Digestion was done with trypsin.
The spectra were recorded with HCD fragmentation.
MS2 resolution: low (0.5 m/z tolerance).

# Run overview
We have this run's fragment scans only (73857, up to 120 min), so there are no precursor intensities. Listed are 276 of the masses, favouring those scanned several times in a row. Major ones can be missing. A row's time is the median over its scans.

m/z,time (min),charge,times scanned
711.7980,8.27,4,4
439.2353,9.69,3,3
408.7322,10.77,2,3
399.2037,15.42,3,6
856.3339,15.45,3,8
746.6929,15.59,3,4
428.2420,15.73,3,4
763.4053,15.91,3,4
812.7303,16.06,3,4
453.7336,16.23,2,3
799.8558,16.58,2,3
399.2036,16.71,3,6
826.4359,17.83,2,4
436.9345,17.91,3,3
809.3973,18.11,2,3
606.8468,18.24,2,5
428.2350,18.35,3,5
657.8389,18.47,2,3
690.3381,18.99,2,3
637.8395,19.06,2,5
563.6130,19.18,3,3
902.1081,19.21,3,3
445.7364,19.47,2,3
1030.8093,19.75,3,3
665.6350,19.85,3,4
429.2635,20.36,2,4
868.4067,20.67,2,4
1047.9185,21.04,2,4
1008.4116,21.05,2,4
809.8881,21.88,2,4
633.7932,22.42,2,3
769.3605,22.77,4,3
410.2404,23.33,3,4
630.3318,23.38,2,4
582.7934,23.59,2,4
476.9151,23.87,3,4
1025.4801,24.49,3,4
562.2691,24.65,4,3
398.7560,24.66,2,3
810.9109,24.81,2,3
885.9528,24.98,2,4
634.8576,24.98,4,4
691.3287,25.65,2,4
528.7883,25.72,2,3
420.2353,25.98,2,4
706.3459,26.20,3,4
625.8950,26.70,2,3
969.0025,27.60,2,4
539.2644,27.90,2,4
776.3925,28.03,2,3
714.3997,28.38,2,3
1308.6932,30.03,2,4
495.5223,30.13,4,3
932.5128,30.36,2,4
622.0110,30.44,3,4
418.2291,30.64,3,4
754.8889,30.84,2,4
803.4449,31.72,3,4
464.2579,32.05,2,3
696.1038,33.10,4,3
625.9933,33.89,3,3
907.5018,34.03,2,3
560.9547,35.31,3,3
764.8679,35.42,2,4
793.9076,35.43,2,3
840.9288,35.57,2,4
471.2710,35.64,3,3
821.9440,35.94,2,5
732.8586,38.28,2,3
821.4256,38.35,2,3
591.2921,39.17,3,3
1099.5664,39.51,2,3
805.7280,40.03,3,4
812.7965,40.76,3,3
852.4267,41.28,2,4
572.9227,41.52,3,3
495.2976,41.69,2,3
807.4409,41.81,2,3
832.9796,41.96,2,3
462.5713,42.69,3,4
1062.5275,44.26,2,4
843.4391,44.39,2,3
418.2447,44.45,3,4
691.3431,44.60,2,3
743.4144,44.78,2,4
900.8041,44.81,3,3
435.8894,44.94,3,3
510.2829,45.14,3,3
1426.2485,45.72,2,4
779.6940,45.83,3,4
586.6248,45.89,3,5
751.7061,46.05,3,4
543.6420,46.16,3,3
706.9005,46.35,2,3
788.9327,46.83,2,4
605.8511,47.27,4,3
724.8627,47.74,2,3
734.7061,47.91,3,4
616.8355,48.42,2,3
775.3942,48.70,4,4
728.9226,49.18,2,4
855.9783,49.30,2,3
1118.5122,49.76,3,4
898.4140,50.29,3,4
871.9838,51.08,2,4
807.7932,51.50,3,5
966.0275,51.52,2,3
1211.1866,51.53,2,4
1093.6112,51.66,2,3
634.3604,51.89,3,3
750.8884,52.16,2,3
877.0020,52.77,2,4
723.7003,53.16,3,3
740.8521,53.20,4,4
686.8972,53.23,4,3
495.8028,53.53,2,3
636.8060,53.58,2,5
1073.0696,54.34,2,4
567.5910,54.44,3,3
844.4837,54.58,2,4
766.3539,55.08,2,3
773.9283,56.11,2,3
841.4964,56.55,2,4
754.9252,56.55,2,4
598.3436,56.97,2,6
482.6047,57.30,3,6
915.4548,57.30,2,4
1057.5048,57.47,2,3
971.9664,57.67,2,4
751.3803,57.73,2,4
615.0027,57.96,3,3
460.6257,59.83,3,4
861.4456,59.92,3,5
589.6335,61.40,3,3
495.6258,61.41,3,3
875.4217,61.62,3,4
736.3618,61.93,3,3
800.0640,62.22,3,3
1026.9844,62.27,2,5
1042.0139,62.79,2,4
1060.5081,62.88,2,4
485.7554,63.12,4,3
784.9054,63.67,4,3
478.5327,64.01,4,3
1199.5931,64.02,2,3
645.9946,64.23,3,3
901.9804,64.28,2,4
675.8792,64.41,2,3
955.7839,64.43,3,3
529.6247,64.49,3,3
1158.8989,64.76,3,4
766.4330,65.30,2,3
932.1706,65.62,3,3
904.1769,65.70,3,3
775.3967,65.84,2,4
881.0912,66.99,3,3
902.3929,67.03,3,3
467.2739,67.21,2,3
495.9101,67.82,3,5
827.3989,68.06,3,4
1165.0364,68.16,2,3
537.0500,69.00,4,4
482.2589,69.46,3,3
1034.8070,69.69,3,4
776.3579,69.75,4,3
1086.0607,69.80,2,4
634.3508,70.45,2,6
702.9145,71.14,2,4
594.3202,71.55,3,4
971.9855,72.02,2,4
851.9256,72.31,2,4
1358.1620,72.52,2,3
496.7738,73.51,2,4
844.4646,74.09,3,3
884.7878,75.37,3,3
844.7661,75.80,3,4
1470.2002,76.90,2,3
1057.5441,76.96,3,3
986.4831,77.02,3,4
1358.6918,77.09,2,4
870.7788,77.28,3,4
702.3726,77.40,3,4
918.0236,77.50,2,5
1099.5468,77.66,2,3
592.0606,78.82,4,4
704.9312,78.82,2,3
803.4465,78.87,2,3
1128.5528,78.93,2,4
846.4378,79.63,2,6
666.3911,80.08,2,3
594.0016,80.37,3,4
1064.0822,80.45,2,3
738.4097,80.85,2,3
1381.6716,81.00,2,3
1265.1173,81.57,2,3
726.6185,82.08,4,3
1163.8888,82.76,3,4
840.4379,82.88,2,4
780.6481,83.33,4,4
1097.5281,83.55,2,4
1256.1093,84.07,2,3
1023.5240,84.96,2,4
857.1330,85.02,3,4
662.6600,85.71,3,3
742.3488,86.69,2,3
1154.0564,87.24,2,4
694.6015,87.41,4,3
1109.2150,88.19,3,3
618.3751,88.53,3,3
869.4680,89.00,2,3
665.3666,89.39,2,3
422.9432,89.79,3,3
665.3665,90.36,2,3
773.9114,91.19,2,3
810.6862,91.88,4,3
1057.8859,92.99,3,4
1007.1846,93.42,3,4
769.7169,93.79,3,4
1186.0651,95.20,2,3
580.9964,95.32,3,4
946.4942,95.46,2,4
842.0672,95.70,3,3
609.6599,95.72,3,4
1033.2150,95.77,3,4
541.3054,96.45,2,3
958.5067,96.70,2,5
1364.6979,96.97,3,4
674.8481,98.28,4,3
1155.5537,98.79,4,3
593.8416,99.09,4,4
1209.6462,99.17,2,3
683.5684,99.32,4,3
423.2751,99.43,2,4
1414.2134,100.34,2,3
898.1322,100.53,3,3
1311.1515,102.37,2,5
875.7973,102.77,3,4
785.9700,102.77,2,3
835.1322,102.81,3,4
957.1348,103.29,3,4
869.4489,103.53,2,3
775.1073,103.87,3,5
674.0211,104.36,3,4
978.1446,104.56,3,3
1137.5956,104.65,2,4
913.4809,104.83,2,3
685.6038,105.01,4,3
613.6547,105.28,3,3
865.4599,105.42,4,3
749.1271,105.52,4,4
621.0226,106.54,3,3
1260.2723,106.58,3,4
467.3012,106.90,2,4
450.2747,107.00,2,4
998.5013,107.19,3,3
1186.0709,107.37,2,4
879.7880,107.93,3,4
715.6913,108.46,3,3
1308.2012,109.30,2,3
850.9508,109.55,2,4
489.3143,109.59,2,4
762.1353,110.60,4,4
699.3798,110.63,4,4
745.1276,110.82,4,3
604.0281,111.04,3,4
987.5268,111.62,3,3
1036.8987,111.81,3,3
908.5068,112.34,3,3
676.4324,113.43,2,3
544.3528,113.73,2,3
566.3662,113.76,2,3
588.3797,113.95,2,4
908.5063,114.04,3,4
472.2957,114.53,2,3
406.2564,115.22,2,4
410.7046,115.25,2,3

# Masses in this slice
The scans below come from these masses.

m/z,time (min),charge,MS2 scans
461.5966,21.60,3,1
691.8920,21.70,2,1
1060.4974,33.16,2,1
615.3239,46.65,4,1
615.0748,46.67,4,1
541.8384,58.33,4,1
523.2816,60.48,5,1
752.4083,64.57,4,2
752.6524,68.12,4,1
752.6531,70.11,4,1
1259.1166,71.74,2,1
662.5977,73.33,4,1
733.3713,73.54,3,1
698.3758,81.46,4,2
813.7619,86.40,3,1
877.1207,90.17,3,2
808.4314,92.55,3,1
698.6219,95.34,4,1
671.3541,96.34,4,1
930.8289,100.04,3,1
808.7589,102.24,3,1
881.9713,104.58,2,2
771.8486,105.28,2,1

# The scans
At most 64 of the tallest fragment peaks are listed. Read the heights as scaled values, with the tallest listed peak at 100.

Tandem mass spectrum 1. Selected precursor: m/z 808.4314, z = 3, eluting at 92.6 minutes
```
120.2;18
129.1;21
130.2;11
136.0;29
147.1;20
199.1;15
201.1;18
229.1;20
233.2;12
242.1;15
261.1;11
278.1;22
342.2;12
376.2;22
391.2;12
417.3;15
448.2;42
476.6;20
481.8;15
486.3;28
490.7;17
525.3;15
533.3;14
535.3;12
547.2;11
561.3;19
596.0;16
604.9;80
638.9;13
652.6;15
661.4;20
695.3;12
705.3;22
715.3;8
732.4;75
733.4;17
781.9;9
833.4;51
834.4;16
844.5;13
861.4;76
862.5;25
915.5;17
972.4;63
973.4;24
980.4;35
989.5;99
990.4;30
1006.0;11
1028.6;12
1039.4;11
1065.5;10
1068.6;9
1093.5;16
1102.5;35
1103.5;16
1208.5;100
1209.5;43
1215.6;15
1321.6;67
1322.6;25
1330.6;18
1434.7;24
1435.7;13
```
Peak labels: F immonium (120.2) | y1-H2O (129.1) | Y immonium (136.0) | y1 (147.1) | y2 (278.1) | y3 (391.2) | b7²⁺ (417.3) | y4 (448.2) | b8²⁺ (490.7) | b4 (535.3) | b9²⁺ (547.2) | y5 (561.3) | b10-H2O²⁺ (596.0) | b10²⁺ (604.9) | b11²⁺ (661.4) | b6 (705.3) | y7 (732.4) | y7 M+1 (733.4) | b13²⁺ (781.9) | b7 (833.4) | b7 M+1 (834.4) | y8 (861.4) | y8 M+1 (862.5) | y9-NH3 (972.4) | y9-NH3 M+1 (973.4) | b8 (980.4) | y9 (989.5) | y9 M+1 (990.4) | b9 (1093.5) | y10 (1102.5) | y10 M+1 (1103.5) | b10 (1208.5) | b10 M+1 (1209.5) | y11 (1215.6) | b11 (1321.6) | b11 M+1 (1322.6) | y12 (1330.6) | b12 (1434.7) | b12 M+1 (1435.7)
Peptide: YTNRGLQFLDLIQEGNIGLMK
Confidence in the match: confident, 99%

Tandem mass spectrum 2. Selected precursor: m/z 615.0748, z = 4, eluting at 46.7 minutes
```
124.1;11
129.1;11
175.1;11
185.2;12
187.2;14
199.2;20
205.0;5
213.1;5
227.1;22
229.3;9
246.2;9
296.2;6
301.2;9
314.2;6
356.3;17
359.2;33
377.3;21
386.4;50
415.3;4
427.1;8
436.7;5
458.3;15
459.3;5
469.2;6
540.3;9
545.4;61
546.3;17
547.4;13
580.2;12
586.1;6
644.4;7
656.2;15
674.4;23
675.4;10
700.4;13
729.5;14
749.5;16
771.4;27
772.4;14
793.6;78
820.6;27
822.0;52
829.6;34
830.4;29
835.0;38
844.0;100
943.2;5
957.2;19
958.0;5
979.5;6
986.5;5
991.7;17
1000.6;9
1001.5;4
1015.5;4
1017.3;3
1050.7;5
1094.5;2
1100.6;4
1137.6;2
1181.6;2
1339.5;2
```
Peak labels: y1 (175.1) | b2 (199.2) | y2 (246.2) | y3 (359.2) | y7²⁺ (386.4) | b7²⁺ (415.3) | y8²⁺ (436.7) | y4 (458.3) | y4 M+1 (459.3) | y5 (545.4) | y5 M+1 (546.3) | y6 (674.4) | y6 M+1 (675.4) | b6 (700.4) | y14²⁺ (749.5) | y7 (771.4) | y7 M+1 (772.4) | b14²⁺ (793.6) | b7 (829.6) | b15-H2O²⁺ (835.0) | b15²⁺ (844.0) | b17²⁺ (957.2) | b18-H2O²⁺ (991.7) | b18²⁺ (1000.6) | b9 (1017.3)
Peptide: VVRTEDEMGLRVAETPESVIAR
Confidence in the match: confident, 99%

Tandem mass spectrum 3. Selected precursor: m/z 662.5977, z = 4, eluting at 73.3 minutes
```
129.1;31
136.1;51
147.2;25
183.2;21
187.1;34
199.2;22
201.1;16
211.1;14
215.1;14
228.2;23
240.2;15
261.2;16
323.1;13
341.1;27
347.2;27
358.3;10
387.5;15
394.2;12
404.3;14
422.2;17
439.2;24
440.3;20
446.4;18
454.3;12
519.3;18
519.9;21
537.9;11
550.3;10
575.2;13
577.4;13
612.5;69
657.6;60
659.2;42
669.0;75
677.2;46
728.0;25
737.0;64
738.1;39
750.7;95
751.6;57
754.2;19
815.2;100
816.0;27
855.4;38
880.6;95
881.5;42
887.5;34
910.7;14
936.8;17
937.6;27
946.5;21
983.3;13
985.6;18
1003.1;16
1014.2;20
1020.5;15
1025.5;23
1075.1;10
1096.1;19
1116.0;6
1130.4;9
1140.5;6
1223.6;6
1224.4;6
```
Peak labels: y1-H2O or b2²⁺ (129.1) | Y immonium (136.1) | y1 (147.2) | b2-NH3 (240.2) | b3-NH3 (341.1) | y3 (347.2) | b3 (358.3) | b4-H2O (439.2) | y4 (446.4) | y11²⁺ (612.5) | y17³⁺ (657.6) | y12²⁺ (669.0) | b6 (677.2) | y13²⁺ (750.7) | y14²⁺ (815.2) | y15²⁺ (880.6) | b8 (887.5) | y16²⁺ (936.8) | y17²⁺ (985.6) | y18²⁺ (1014.2) | y9-NH3 (1020.5) | y11 (1223.6)
Peptide: QQTVYGPLMEYIADNRIHAVSIK as its M+1 isotope
Confidence in the match: fairly confident, 85%

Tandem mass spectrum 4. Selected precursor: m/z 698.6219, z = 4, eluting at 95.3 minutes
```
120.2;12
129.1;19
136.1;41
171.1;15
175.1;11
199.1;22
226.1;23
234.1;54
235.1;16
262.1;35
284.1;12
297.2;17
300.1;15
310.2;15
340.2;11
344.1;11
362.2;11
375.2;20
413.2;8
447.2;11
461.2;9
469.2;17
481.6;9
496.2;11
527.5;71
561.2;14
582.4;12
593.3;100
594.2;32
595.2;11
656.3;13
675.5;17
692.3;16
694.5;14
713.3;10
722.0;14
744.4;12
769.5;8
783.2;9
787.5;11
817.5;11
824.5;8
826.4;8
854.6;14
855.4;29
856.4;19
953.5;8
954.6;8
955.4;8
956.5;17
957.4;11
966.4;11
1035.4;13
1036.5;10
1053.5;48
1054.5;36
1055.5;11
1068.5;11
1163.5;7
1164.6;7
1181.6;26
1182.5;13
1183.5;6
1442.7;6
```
Peak labels: F immonium (120.2) | y1-H2O (129.1) | Y immonium (136.1) | a2 (234.1) | b2 (262.1) | y5²⁺ (297.2) | y2 (310.2) | b3 (375.2) | b12³⁺ (481.6) | y4 (496.2) | y9²⁺ (527.5) | b5 (561.2) | y5 (593.3) | y5 M+1 (594.2) | b6-H2O (656.3) | y13²⁺ (675.5) | y6 (692.3) | b12-NH3²⁺ or b12-H2O²⁺ (713.3) | b12²⁺ (722.0) | y20³⁺ (744.4) | b7-H2O (769.5) | b7 (787.5) | y7 (855.4) | y7 M+1 (856.4) | y8 (956.5) | y8 M+1 (957.4) | y9 (1053.5) | y9 M+1 (1054.5) | y11-H2O (1163.5) | y11-NH3 (1164.6) | y11 (1181.6) | y11 M+1 (1182.5) | b12 (1442.7)
Peptide: NFIDAIIKEK(+43.01)INPAGAPTYVPGEYK
Confidence in the match: tentative, 45%
Could also be: NFIDAIIK(+43.01)EKINPAGAPTYVPGEYK (tentative, 45%)

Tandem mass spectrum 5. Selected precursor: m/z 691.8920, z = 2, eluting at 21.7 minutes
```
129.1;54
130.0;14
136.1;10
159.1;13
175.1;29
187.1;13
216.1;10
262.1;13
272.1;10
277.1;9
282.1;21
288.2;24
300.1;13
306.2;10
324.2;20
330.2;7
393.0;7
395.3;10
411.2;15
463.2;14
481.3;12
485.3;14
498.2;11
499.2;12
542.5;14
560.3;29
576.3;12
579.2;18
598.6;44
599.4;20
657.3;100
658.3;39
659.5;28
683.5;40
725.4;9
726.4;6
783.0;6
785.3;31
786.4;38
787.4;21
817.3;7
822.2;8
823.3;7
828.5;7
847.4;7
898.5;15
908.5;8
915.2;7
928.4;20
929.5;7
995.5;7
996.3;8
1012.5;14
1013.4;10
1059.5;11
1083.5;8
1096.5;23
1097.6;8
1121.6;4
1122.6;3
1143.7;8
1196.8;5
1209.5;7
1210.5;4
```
Peak labels: a2 (159.1) | y1 (175.1) | b2 (187.1) | y2 (262.1) | a3 (272.1) | b3-H2O (282.1) | b3 (300.1) | b5 (485.3) | y10²⁺ (542.5) | y5 (560.3) | y11²⁺ or b6 (598.6) | y6 (657.3) | y6 M+1 (658.3) | b7 (726.4) | y7 (785.3) | y8 (898.5) | y9-NH3 (995.5) | y9 (1012.5) | y9 M+1 (1013.4) | y10 (1083.5) | b11 (1121.6) | b11 M+1 (1122.6) | y11 (1196.8)
Peptide: VSLANLKPSPNSR
Confidence in the match: confident, 99%

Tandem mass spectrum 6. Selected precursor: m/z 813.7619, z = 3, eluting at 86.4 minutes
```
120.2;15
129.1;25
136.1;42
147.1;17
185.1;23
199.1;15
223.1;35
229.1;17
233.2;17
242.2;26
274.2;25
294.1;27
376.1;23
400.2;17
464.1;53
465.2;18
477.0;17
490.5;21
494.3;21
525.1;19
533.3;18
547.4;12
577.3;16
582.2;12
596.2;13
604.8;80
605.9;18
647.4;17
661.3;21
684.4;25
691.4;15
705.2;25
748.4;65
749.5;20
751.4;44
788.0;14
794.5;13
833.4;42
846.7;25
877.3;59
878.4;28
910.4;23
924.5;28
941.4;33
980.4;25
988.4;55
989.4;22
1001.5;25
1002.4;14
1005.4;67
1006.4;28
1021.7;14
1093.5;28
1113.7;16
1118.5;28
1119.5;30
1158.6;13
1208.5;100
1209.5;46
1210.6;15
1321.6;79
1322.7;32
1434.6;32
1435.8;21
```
Against scan 1, this peptide measures about 15.99 Da heavier. Recurring here: that scan's b9, b9²⁺, b10, b10²⁺, b11, b11²⁺, b12 and y1. Moved by the same mass: scan 1's y2 to 294.1, y4 to 464.1, y5 to 577.3, y7 to 748.4, y8 to 877.3.
Peak labels: y1-H2O (129.1) | Y immonium (136.1) | y1 (147.1) | y2 (294.1) | y4 (464.1) | y4 M+1 (465.2) | b9²⁺ (547.4) | y5 (577.3) | b10-NH3²⁺ or b10-H2O²⁺ (596.2) | b10²⁺ (604.8) | b11²⁺ (661.3) | y6 (691.4) | b6 (705.2) | y7 (748.4) | y7 M+1 (749.5) | b7 (833.4) | b14²⁺ (846.7) | y8 (877.3) | y8 M+1 (878.4) | y16²⁺ (924.5) | b8 (980.4) | b17²⁺ (988.4) | y9 (1005.4) | y9 M+1 (1006.4) | b9 (1093.5) | y10 (1118.5) | b10 (1208.5) | b10 M+1 (1209.5) | b11 (1321.6) | b11 M+1 (1322.7) | b12 (1434.6) | b12 M+1 (1435.8)
Peptide: YTNRGLQFLDLIQEGNIGLM(+15.99)K
Confidence in the match: confident, 99%

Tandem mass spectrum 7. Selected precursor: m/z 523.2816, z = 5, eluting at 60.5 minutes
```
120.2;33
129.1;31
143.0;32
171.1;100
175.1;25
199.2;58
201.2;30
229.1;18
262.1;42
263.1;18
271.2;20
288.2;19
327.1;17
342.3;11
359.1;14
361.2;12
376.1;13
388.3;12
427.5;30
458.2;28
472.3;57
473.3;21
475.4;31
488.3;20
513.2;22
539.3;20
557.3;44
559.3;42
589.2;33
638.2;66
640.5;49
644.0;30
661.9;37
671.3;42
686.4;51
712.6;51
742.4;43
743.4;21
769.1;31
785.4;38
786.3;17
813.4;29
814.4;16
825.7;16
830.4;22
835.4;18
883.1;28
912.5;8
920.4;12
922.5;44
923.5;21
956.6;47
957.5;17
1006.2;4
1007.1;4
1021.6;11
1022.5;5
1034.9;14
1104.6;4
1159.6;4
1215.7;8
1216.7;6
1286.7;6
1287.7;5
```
Peak labels: F immonium (120.2) | y1-H2O (129.1) | a2 (171.1) | b2 (199.2) | y13³⁺ (475.4) | y4 (488.3) | y14³⁺ (513.2) | y5 (559.3) | y16³⁺ (589.2) | y17³⁺ (638.2) | y12²⁺ (644.0) | y18³⁺ (671.3) | y13²⁺ (712.6) | y14²⁺ (769.1) | y15²⁺ (825.7) | b8-H2O (830.4) | y7 (835.4) | y16²⁺ (883.1) | y8 (922.5) | y8 M+1 (923.5) | y17²⁺ (956.6) | y18²⁺ (1006.2) | y9 (1021.6) | y9 M+1 (1022.5) | y19²⁺ (1034.9) | y11 (1215.7) | y11 M+1 (1216.7) | y12 (1286.7) | y12 M+1 (1287.7)
Peptide: VVMTNGVFDILHAGHVSYLANARK
Confidence in the match: confident, 99%

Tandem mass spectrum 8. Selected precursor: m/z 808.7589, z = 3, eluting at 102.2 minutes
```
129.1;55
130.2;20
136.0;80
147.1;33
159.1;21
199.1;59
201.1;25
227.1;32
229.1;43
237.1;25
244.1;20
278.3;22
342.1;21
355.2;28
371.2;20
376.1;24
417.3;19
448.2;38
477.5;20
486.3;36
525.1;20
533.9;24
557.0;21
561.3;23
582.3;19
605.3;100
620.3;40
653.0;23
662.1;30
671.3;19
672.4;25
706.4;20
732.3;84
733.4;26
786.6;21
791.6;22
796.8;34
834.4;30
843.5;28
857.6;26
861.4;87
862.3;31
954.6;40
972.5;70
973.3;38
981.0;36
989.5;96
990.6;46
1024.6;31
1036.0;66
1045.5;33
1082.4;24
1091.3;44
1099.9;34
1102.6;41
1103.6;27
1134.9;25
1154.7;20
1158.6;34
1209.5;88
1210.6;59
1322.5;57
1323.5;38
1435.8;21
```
Relative to scan 1, this peptide measures about 0.98 Da heavier. Recurring here: that scan's y1, y2, y4, y5, y7, y8, y9 and y10.
Peak labels: y1-H2O (129.1) | Y immonium (136.0) | y1 (147.1) | a2 (237.1) | y2 (278.3) | y4 (448.2) | y5 (561.3) | b10²⁺ (605.3) | b11-H2O²⁺ (653.0) | b11²⁺ (662.1) | b6 (706.4) | y7 (732.3) | y7 M+1 (733.4) | b7 (834.4) | y8 (861.4) | y8 M+1 (862.3) | y9 (989.5) | y9 M+1 (990.6) | y10 (1102.6) | y10 M+1 (1103.6) | b10 (1209.5) | b10 M+1 (1210.6) | b11 (1322.5) | b11 M+1 (1323.5) | b12 (1435.8)
Peptide: YTN(+0.98)RGLQFLDLIQEGNIGLMK
Confidence in the match: fairly confident, 85%

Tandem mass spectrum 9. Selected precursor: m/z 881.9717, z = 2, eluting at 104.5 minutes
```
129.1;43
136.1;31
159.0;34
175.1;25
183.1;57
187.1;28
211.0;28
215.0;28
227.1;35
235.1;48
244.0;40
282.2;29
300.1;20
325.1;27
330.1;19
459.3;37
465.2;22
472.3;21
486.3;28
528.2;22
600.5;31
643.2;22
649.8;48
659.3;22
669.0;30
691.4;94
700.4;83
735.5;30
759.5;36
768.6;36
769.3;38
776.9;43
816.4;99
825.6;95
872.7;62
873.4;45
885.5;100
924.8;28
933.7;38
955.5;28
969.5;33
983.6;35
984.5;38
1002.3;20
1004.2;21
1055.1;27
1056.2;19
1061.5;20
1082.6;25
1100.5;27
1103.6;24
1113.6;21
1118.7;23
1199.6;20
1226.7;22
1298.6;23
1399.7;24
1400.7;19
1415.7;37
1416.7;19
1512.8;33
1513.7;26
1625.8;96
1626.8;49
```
Peak labels: none made
Peptide: no peptide assigned

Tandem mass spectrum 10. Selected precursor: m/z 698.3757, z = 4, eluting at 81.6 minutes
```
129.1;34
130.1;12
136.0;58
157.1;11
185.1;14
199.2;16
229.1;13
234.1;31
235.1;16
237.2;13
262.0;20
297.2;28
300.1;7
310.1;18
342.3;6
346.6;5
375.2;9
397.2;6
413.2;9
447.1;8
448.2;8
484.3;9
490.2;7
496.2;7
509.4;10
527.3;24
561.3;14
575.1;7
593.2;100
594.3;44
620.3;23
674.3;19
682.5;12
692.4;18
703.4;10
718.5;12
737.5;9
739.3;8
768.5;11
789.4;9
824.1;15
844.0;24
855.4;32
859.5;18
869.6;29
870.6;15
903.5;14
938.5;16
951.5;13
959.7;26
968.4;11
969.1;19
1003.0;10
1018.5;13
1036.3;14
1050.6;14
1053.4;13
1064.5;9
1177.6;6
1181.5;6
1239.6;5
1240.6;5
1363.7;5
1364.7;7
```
Peak labels: y1-H2O (129.1) | Y immonium (136.0) | a2 (234.1) | b2 (262.0) | y5²⁺ (297.2) | y2 (310.1) | y6²⁺ (346.6) | b3 (375.2) | b4 (490.2) | y4 (496.2) | y9²⁺ (527.3) | b5 (561.3) | y5 (593.2) | y5 M+1 (594.3) | b6 (674.3) | y6 (692.4) | y23³⁺ (844.0) | y7 (855.4) | b16²⁺ (869.6) | y17²⁺ or y8-H2O (938.5) | b18-H2O²⁺ (959.7) | b18²⁺ (968.4) | y18²⁺ (1003.0) | y9 (1053.4) | y11 (1181.5)
Peptide: NFIDAIIKEK(+42.01)INPAGAPTYVPGEYK
Confidence in the match: tentative, 50%
Could also be: NFIDAIIK(+42.01)EKINPAGAPTYVPGEYK (doubtful, 30%)

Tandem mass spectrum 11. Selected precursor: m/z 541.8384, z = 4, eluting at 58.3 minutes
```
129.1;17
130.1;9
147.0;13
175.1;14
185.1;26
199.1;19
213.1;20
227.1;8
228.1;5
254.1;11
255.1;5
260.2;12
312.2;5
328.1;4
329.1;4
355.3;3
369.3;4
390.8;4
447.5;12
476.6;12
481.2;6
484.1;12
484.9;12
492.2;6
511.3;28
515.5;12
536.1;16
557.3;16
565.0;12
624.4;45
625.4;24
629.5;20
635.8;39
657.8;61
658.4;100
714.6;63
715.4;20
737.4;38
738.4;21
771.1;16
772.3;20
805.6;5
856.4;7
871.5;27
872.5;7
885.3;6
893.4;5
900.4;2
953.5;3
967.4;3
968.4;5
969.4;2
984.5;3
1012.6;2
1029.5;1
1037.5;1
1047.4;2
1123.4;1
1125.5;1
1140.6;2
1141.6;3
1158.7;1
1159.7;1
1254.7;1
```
Peak labels: a1 or y1-H2O (129.1) | y1 (147.0) | y3²⁺ (199.1) | b2 (254.1) | y2 (260.2) | y6²⁺ (369.3) | b13³⁺ or y8²⁺ (476.6) | y5 (624.4) | b17³⁺ (635.8) | b12²⁺ (657.8) | b13²⁺ (714.6) | y6 (737.4) | y6 M+1 (738.4) | b14²⁺ (771.1)
Peptide: RPKPEGHLKLGTILKVHIK
Confidence in the match: fairly confident, 90%

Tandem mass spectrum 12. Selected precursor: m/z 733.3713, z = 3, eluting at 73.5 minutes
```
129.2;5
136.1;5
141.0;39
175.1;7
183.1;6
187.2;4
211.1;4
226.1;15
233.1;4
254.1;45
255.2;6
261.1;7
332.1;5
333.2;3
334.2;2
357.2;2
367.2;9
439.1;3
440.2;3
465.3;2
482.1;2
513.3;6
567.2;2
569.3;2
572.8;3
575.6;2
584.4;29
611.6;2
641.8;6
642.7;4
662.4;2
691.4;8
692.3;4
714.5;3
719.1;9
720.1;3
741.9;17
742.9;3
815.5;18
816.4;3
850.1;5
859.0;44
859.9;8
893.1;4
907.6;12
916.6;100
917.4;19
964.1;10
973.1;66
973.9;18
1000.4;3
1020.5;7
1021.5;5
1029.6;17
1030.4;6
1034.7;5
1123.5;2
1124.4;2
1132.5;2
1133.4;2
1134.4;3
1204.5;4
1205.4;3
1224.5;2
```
Peak labels: b1 (141.0) | y1 (175.1) | a2 (226.1) | b2 (254.1) | b3 (367.2) | b4 (482.1) | y5 (513.3) | b5 (569.3) | y10²⁺ (584.4) | y11²⁺ (641.8) | y12²⁺ (691.4) | y13²⁺ (741.9) | y14²⁺ (815.5) | y15²⁺ (859.0) | y16-H2O²⁺ (907.6) | y16²⁺ or b8 (916.6) | y17-H2O²⁺ (964.1) | y17²⁺ (973.1) | y18²⁺ (1029.6)
Peptide: (+43.01)-PLLDSFTVDHTRMEAPAVR
Confidence in the match: leaning, 75%

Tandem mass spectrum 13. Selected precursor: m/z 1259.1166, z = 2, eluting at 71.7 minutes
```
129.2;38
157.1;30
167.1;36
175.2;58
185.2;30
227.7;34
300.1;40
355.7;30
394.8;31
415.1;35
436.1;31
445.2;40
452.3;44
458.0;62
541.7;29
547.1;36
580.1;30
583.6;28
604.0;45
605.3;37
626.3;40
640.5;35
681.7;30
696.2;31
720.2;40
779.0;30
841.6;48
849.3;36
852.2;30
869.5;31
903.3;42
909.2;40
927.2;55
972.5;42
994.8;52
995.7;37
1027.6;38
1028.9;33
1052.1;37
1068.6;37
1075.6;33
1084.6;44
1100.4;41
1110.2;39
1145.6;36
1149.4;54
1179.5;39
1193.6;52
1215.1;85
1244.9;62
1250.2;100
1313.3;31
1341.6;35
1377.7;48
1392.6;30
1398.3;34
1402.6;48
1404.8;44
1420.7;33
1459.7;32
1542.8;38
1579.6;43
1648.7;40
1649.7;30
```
Peak labels: a2 (157.1) | b3 (300.1) | b4 (415.1) | y3 (436.1) | b7-NH3 (696.2) | y5 (720.2) | y6 (849.3) | b9 (869.5) | y18²⁺ (1052.1) | y8 (1149.4) | p-H2O²⁺ (1250.2) | y13 (1648.7) | y13 M+1 (1649.7)
Peptide: LADDALNGVTGLVEYHEHFNRF
Confidence in the match: confident, 99%

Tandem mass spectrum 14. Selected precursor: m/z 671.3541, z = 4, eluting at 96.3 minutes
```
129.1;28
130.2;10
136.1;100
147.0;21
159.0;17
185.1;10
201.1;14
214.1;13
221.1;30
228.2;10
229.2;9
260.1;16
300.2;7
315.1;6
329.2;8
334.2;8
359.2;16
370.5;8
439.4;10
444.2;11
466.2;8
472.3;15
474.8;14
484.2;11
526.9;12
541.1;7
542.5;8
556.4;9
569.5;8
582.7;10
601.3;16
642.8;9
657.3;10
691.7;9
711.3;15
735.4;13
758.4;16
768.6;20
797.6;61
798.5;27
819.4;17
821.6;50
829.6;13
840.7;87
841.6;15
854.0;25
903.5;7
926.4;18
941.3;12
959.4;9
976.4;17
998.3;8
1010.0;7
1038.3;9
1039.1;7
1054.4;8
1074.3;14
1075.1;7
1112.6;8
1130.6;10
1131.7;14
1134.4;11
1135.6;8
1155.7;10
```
Peak labels: y1-H2O (129.1) | Y immonium (136.1) | y1 (147.0) | b2 (221.1) | y2 (260.1) | b8²⁺ (439.4) | y4 (444.2) | y12³⁺ (474.8) | y12²⁺ (711.3) | y14²⁺ (797.6) | y7 (819.4) | y22³⁺ (821.6) | y23³⁺ (840.7) | y15²⁺ (854.0) | y16²⁺ (903.5) | b9-NH3 (959.4) | b9 (976.4) | b21²⁺ (1155.7)
Peptide: YGASVRQDVLGDLMSRN(+0.98)FIDAIIK
Confidence in the match: fairly confident, 90%

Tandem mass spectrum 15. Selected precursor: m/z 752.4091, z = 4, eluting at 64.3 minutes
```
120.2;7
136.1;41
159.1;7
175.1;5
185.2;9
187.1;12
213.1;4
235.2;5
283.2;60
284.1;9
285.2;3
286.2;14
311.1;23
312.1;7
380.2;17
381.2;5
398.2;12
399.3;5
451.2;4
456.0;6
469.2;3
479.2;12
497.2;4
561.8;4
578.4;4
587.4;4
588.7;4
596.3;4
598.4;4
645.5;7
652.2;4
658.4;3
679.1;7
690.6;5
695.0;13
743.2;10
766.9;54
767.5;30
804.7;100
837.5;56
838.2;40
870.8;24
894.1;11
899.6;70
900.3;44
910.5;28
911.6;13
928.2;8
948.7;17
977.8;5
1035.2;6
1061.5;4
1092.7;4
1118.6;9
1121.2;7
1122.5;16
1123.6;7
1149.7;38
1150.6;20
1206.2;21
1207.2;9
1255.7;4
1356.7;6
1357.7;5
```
Peak labels: F immonium (120.2) | Y immonium (136.1) | y1 (175.1) | a2 (283.2) | y2-H2O (286.2) | b2 (311.1) | b3-H2O (380.2) | b3-H2O M+1 (381.2) | b3 (398.2) | y8²⁺ (456.0) | a4 (469.2) | b4-H2O (479.2) | b4 (497.2) | y10²⁺ (561.8) | b5-H2O (578.4) | y5 (587.4) | b5 (596.3) | y12²⁺ (679.1) | y13²⁺ (743.2) | y21³⁺ (766.9) | y22³⁺ (804.7) | y23³⁺ (837.5) | y24³⁺ (870.8) | y25³⁺ (899.6) | y8 (910.5) | y8 M+1 (911.6) | y16²⁺ (928.2) | y26³⁺ (948.7) | y17²⁺ (977.8) | y18²⁺ (1035.2) | y19²⁺ (1092.7) | y20²⁺ (1121.2) | y10 (1122.5) | y10 M+1 (1123.6) | y21²⁺ (1149.7) | y22²⁺ (1206.2) | y23²⁺ (1255.7) | y12 (1356.7) | y12 M+1 (1357.7)
Peptide: YFSVVIGGDDVQNKKPHPDPLLLVAER
Confidence in the match: confident, 99%

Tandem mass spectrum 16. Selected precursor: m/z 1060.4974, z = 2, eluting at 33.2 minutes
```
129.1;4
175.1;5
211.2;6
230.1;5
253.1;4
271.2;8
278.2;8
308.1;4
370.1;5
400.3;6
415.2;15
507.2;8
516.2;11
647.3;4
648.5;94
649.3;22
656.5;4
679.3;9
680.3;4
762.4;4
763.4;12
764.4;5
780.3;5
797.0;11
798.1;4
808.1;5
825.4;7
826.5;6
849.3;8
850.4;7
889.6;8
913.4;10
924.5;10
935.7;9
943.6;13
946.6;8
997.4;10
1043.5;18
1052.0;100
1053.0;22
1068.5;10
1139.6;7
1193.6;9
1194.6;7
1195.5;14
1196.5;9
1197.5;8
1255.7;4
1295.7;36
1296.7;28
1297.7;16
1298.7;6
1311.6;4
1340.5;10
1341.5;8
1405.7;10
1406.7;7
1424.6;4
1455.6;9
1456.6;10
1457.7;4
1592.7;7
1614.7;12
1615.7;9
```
Peak labels: y1-H2O (129.1) | b2 (230.1) | y2 (278.2) | b4 (400.3) | y3 (415.2) | y4 (516.2) | b6-H2O (647.3) | y5 (679.3) | y5 M+1 (680.3) | b7-H2O (762.4) | b7-NH3 (763.4) | b7-NH3 M+1 (764.4) | b7 (780.3) | y14²⁺ (797.0) | y7 (849.3) | y16²⁺ (889.6) | b9-NH3 (997.4) | b10-NH3 (1068.5) | y11 (1193.6) | y11 M+1 (1194.6) | b13-NH3 (1311.6) | y12 (1340.5) | y12 M+1 (1341.5) | b14-NH3 (1424.6) | y13 (1455.6) | y13 M+1 (1456.6) | y14 (1592.7)
Peptide: QTLGQHDFSAGEGLYTHMK
Confidence in the match: confident, 99%

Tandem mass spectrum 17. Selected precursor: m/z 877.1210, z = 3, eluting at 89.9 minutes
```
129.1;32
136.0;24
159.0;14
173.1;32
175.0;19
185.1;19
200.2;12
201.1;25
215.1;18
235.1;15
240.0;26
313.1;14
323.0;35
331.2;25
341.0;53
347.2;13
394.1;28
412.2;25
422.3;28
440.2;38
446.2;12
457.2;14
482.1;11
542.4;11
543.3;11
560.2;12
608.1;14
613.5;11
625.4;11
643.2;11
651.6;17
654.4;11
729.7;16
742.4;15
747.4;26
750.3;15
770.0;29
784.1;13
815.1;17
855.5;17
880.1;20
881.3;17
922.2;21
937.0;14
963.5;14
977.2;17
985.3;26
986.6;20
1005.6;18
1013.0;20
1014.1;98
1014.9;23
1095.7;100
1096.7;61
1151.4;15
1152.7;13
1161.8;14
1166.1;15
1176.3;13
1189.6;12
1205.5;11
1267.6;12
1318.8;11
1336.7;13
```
Peak labels: y1-H2O (129.1) | Y immonium (136.0) | b2 (240.0) | a3 (313.1) | b3-H2O (323.0) | b3 (341.0) | y3 (347.2) | b4 (440.2) | y4 (446.2) | b6-NH3 (643.2) | y6 (654.4) | y13²⁺ or y7-NH3 (750.3) | y14²⁺ (815.1) | y16²⁺ (937.0) | y18²⁺ (1014.1) | y19²⁺ (1095.7) | y12 (1336.7)
Peptide: (-17.03)-QQTVYGPLMEYIADNRIHAVSIK
Confidence in the match: confident, 99%

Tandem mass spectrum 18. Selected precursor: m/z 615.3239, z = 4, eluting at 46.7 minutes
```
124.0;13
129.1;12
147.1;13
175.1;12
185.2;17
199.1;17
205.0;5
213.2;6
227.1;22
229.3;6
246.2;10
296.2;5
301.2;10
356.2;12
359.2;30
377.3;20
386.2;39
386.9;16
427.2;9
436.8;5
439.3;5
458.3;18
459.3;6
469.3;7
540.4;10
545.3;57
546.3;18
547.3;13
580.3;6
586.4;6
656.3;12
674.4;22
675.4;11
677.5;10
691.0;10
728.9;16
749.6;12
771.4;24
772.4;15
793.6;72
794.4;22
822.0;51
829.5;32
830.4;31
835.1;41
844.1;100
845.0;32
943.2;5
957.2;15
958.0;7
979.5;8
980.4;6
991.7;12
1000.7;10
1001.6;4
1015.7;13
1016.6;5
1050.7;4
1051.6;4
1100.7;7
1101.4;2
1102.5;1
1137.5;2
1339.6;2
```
Peak labels: y2²⁺ (124.0) | y1 (175.1) | b2 (199.1) | y2 (246.2) | y3 (359.2) | y7²⁺ (386.2) | y8²⁺ (436.8) | b4-NH3 (439.3) | y4 (458.3) | y4 M+1 (459.3) | y5 (545.3) | y5 M+1 (546.3) | y11²⁺ (586.4) | y6-H2O (656.3) | y6 (674.4) | y6 M+1 (675.4) | b13²⁺ (728.9) | y14²⁺ (749.6) | y7 (771.4) | y7 M+1 (772.4) | b14²⁺ (793.6) | b7 (829.5) | b15-H2O²⁺ (835.1) | b15²⁺ (844.1) | b17²⁺ (957.2) | b18-H2O²⁺ (991.7) | b18²⁺ (1000.7)
Peptide: VVRTEDEMGLRVAETPESVIAR as its M+1 isotope
Confidence in the match: fairly confident, 90%

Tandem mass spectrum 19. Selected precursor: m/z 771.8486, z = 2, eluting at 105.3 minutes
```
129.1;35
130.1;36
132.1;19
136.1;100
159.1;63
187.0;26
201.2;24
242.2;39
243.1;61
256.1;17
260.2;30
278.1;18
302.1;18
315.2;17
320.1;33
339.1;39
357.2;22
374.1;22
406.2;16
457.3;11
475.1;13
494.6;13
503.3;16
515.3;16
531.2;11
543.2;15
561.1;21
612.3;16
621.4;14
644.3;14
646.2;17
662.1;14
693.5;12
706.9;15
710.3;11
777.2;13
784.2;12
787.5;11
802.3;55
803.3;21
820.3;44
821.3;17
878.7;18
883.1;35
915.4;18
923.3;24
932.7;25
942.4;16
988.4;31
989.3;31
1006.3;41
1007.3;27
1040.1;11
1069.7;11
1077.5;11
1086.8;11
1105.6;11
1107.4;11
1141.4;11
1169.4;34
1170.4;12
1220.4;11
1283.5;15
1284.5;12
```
Peak labels: none made
Peptide: no reliable match

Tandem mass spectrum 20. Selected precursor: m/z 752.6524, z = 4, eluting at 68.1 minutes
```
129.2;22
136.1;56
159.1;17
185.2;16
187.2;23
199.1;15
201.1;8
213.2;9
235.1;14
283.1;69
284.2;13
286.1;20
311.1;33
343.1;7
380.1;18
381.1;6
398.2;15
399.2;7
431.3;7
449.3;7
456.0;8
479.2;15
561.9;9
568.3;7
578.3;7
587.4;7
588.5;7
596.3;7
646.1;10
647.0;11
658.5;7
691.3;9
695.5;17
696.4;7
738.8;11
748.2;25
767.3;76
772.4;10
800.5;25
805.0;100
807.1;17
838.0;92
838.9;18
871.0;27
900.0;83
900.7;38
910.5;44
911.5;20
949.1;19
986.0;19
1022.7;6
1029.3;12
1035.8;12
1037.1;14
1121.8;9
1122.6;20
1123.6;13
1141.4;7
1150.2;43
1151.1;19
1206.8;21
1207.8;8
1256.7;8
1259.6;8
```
Peak labels: Y immonium (136.1) | a2 (283.1) | y2-H2O (286.1) | b2 (311.1) | b3-H2O (380.1) | b3-H2O M+1 (381.1) | b3 (398.2) | b4-H2O (479.2) | y10²⁺ (561.9) | a5 (568.3) | b5-H2O (578.3) | y5 (587.4) | b5 (596.3) | b6-H2O (691.3) | y21³⁺ (767.3) | y22³⁺ (805.0) | y14²⁺ (807.1) | y23³⁺ (838.0) | y24³⁺ (871.0) | y25³⁺ (900.0) | y8 (910.5) | y8 M+1 (911.5) | y26³⁺ (949.1) | y18²⁺ (1035.8) | y20²⁺ (1121.8) | y10 (1122.6) | y10 M+1 (1123.6) | y21²⁺ (1150.2) | y22²⁺ (1206.8) | y11 (1259.6)
Peptide: YFSVVIGGDDVQN(+0.98)KKPHPDPLLLVAER
Confidence in the match: doubtful, 25%
Could also be: YFSVVIGGDDVQ(+0.98)NKKPHPDPLLLVAER (doubtful, 15%)

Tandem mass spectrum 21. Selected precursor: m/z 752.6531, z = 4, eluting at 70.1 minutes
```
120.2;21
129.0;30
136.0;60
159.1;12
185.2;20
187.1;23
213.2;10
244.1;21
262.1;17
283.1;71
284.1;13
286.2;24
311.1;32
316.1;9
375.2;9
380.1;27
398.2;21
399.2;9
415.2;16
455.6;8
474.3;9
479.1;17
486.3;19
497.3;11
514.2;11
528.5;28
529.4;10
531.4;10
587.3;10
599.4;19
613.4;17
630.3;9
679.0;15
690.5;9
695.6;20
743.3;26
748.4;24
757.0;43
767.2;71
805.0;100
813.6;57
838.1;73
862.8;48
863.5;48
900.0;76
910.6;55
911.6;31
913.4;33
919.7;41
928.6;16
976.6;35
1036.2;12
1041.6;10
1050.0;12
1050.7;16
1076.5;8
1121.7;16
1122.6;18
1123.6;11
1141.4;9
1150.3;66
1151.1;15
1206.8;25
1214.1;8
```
Compared with scan 15, the neutral mass is about 0.98 Da heavier. The peaks in common include scan 15's y8, y10, y12²⁺, y13²⁺, y16²⁺, y21³⁺, y22³⁺ and y25³⁺.
Peak labels: F immonium (120.2) | Y immonium (136.0) | a2 (283.1) | y2-H2O (286.2) | b2 (311.1) | y3 (375.2) | b3-H2O (380.1) | b3 (398.2) | y4 (474.3) | b4-H2O (479.1) | b4 (497.3) | y5 (587.3) | y11²⁺ (630.3) | y12²⁺ (679.0) | y13²⁺ (743.3) | y21³⁺ (767.2) | y22³⁺ (805.0) | y7 (813.6) | y23³⁺ (838.1) | y25³⁺ (900.0) | y8 (910.6) | y8 M+1 (911.6) | y16²⁺ (928.6) | b19²⁺ (1050.0) | y20²⁺ (1121.7) | y10 (1122.6) | y10 M+1 (1123.6) | y21²⁺ (1150.3) | y22²⁺ (1206.8)
Peptide: YFSVVIGGDDVQN(+0.98)KKPHPDPLLLVAER
Confidence in the match: tentative, 55%
Could also be: YFSVVIGGDDVQ(+0.98)NKKPHPDPLLLVAER (doubtful, 30%)

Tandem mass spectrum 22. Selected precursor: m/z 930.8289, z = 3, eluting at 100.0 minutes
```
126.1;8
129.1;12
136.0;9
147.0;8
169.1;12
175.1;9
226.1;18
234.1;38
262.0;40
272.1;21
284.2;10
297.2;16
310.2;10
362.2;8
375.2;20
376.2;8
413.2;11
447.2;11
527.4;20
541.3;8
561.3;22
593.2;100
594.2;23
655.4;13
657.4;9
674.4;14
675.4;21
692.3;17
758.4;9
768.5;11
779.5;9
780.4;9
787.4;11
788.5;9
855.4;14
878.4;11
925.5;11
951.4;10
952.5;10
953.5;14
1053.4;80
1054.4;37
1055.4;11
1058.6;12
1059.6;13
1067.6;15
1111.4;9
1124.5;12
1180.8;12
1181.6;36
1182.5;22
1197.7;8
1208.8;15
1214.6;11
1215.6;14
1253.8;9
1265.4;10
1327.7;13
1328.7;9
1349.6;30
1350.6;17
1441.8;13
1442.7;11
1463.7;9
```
Peak labels: y1-H2O (129.1) | Y immonium (136.0) | y1 (147.0) | a2 (234.1) | b2 (262.0) | y5²⁺ (297.2) | y2 (310.2) | b3 (375.2) | y9²⁺ (527.4) | b5 (561.3) | y5 (593.2) | y5 M+1 (594.2) | b6 (674.4) | y13²⁺ or y6-NH3 (675.4) | y6 (692.3) | b7 (787.4) | y7 (855.4) | y9 (1053.4) | y9 M+1 (1054.4) | y10 (1124.5) | y11 (1181.6) | y11 M+1 (1182.5) | b10-NH3 (1197.7) | y22²⁺ (1208.8) | b10 (1214.6) | y23²⁺ (1265.4) | b11 (1327.7) | b11 M+1 (1328.7) | y13 (1349.6) | y13 M+1 (1350.6) | b12 (1441.8) | b12 M+1 (1442.7) | y14 (1463.7)
Peptide: NFIDAIIKEK(+42.01)INPAGAPTYVPGEYK
Confidence in the match: leaning, 65%
Could also be: NFIDAIIK(+42.01)EKINPAGAPTYVPGEYK (doubtful, 20%)

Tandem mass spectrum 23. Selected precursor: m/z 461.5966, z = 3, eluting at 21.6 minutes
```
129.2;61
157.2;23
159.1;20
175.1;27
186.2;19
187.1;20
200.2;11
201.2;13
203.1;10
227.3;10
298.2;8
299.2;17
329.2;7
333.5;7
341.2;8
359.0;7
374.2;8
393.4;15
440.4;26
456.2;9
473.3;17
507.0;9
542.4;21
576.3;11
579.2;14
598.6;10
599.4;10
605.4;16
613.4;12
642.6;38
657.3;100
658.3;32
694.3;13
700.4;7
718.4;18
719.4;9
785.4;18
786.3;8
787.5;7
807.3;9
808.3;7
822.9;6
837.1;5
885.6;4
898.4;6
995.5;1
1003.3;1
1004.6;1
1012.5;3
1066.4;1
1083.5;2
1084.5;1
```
The same neutral mass as scan 5, in a different charge state and at about the same time. Shared peaks include scan 5's b2, y1, y6, y7, y8, y9, y10 and y10²⁺.
Peak labels: y1-H2O (157.2) | a2 (159.1) | y1 (175.1) | b4²⁺ (186.2) | b2 (187.1) | y6²⁺ (329.2) | y7²⁺ (393.4) | y4-NH3 or b9²⁺ (456.2) | y4 (473.3) | y9²⁺ (507.0) | y10²⁺ (542.4) | y12²⁺ (642.6) | y6 (657.3) | y6 M+1 (658.3) | y7 (785.4) | y7 M+1 (786.3) | y8 (898.4) | y9 (1012.5) | y10 (1083.5) | y10 M+1 (1084.5)
Peptide: VSLANLKPSPNSR
Confidence in the match: confident, 99%

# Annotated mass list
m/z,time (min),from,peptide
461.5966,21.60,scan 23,VSLANLKPSPNSR
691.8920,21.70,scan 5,VSLANLKPSPNSR
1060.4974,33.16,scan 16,QTLGQHDFSAGEGLYTHMK
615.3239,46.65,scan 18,VVRTEDEMGLRVAETPESVIAR as its M+1 isotope
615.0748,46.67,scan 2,VVRTEDEMGLRVAETPESVIAR
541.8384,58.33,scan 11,RPKPEGHLKLGTILKVHIK
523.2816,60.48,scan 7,VVMTNGVFDILHAGHVSYLANARK
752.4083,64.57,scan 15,YFSVVIGGDDVQNKKPHPDPLLLVAER
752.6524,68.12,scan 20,YFSVVIGGDDVQN(+0.98)KKPHPDPLLLVAER (only a guess)
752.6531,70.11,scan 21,YFSVVIGGDDVQN(+0.98)KKPHPDPLLLVAER (site uncertain)
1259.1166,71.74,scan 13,LADDALNGVTGLVEYHEHFNRF
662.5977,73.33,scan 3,QQTVYGPLMEYIADNRIHAVSIK as its M+1 isotope
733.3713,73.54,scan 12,(+43.01)-PLLDSFTVDHTRMEAPAVR (uncertain)
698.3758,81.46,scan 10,NFIDAIIKEK(+42.01)INPAGAPTYVPGEYK (only a guess)
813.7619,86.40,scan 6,YTNRGLQFLDLIQEGNIGLM(+15.99)K
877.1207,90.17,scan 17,(-17.03)-QQTVYGPLMEYIADNRIHAVSIK
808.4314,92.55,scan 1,YTNRGLQFLDLIQEGNIGLMK
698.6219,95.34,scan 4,NFIDAIIKEK(+43.01)INPAGAPTYVPGEYK (site uncertain)
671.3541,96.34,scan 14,YGASVRQDVLGDLMSRN(+0.98)FIDAIIK
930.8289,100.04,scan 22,NFIDAIIKEK(+42.01)INPAGAPTYVPGEYK (site uncertain)
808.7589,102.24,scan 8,YTN(+0.98)RGLQFLDLIQEGNIGLMK
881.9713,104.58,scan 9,unknown
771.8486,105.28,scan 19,unknown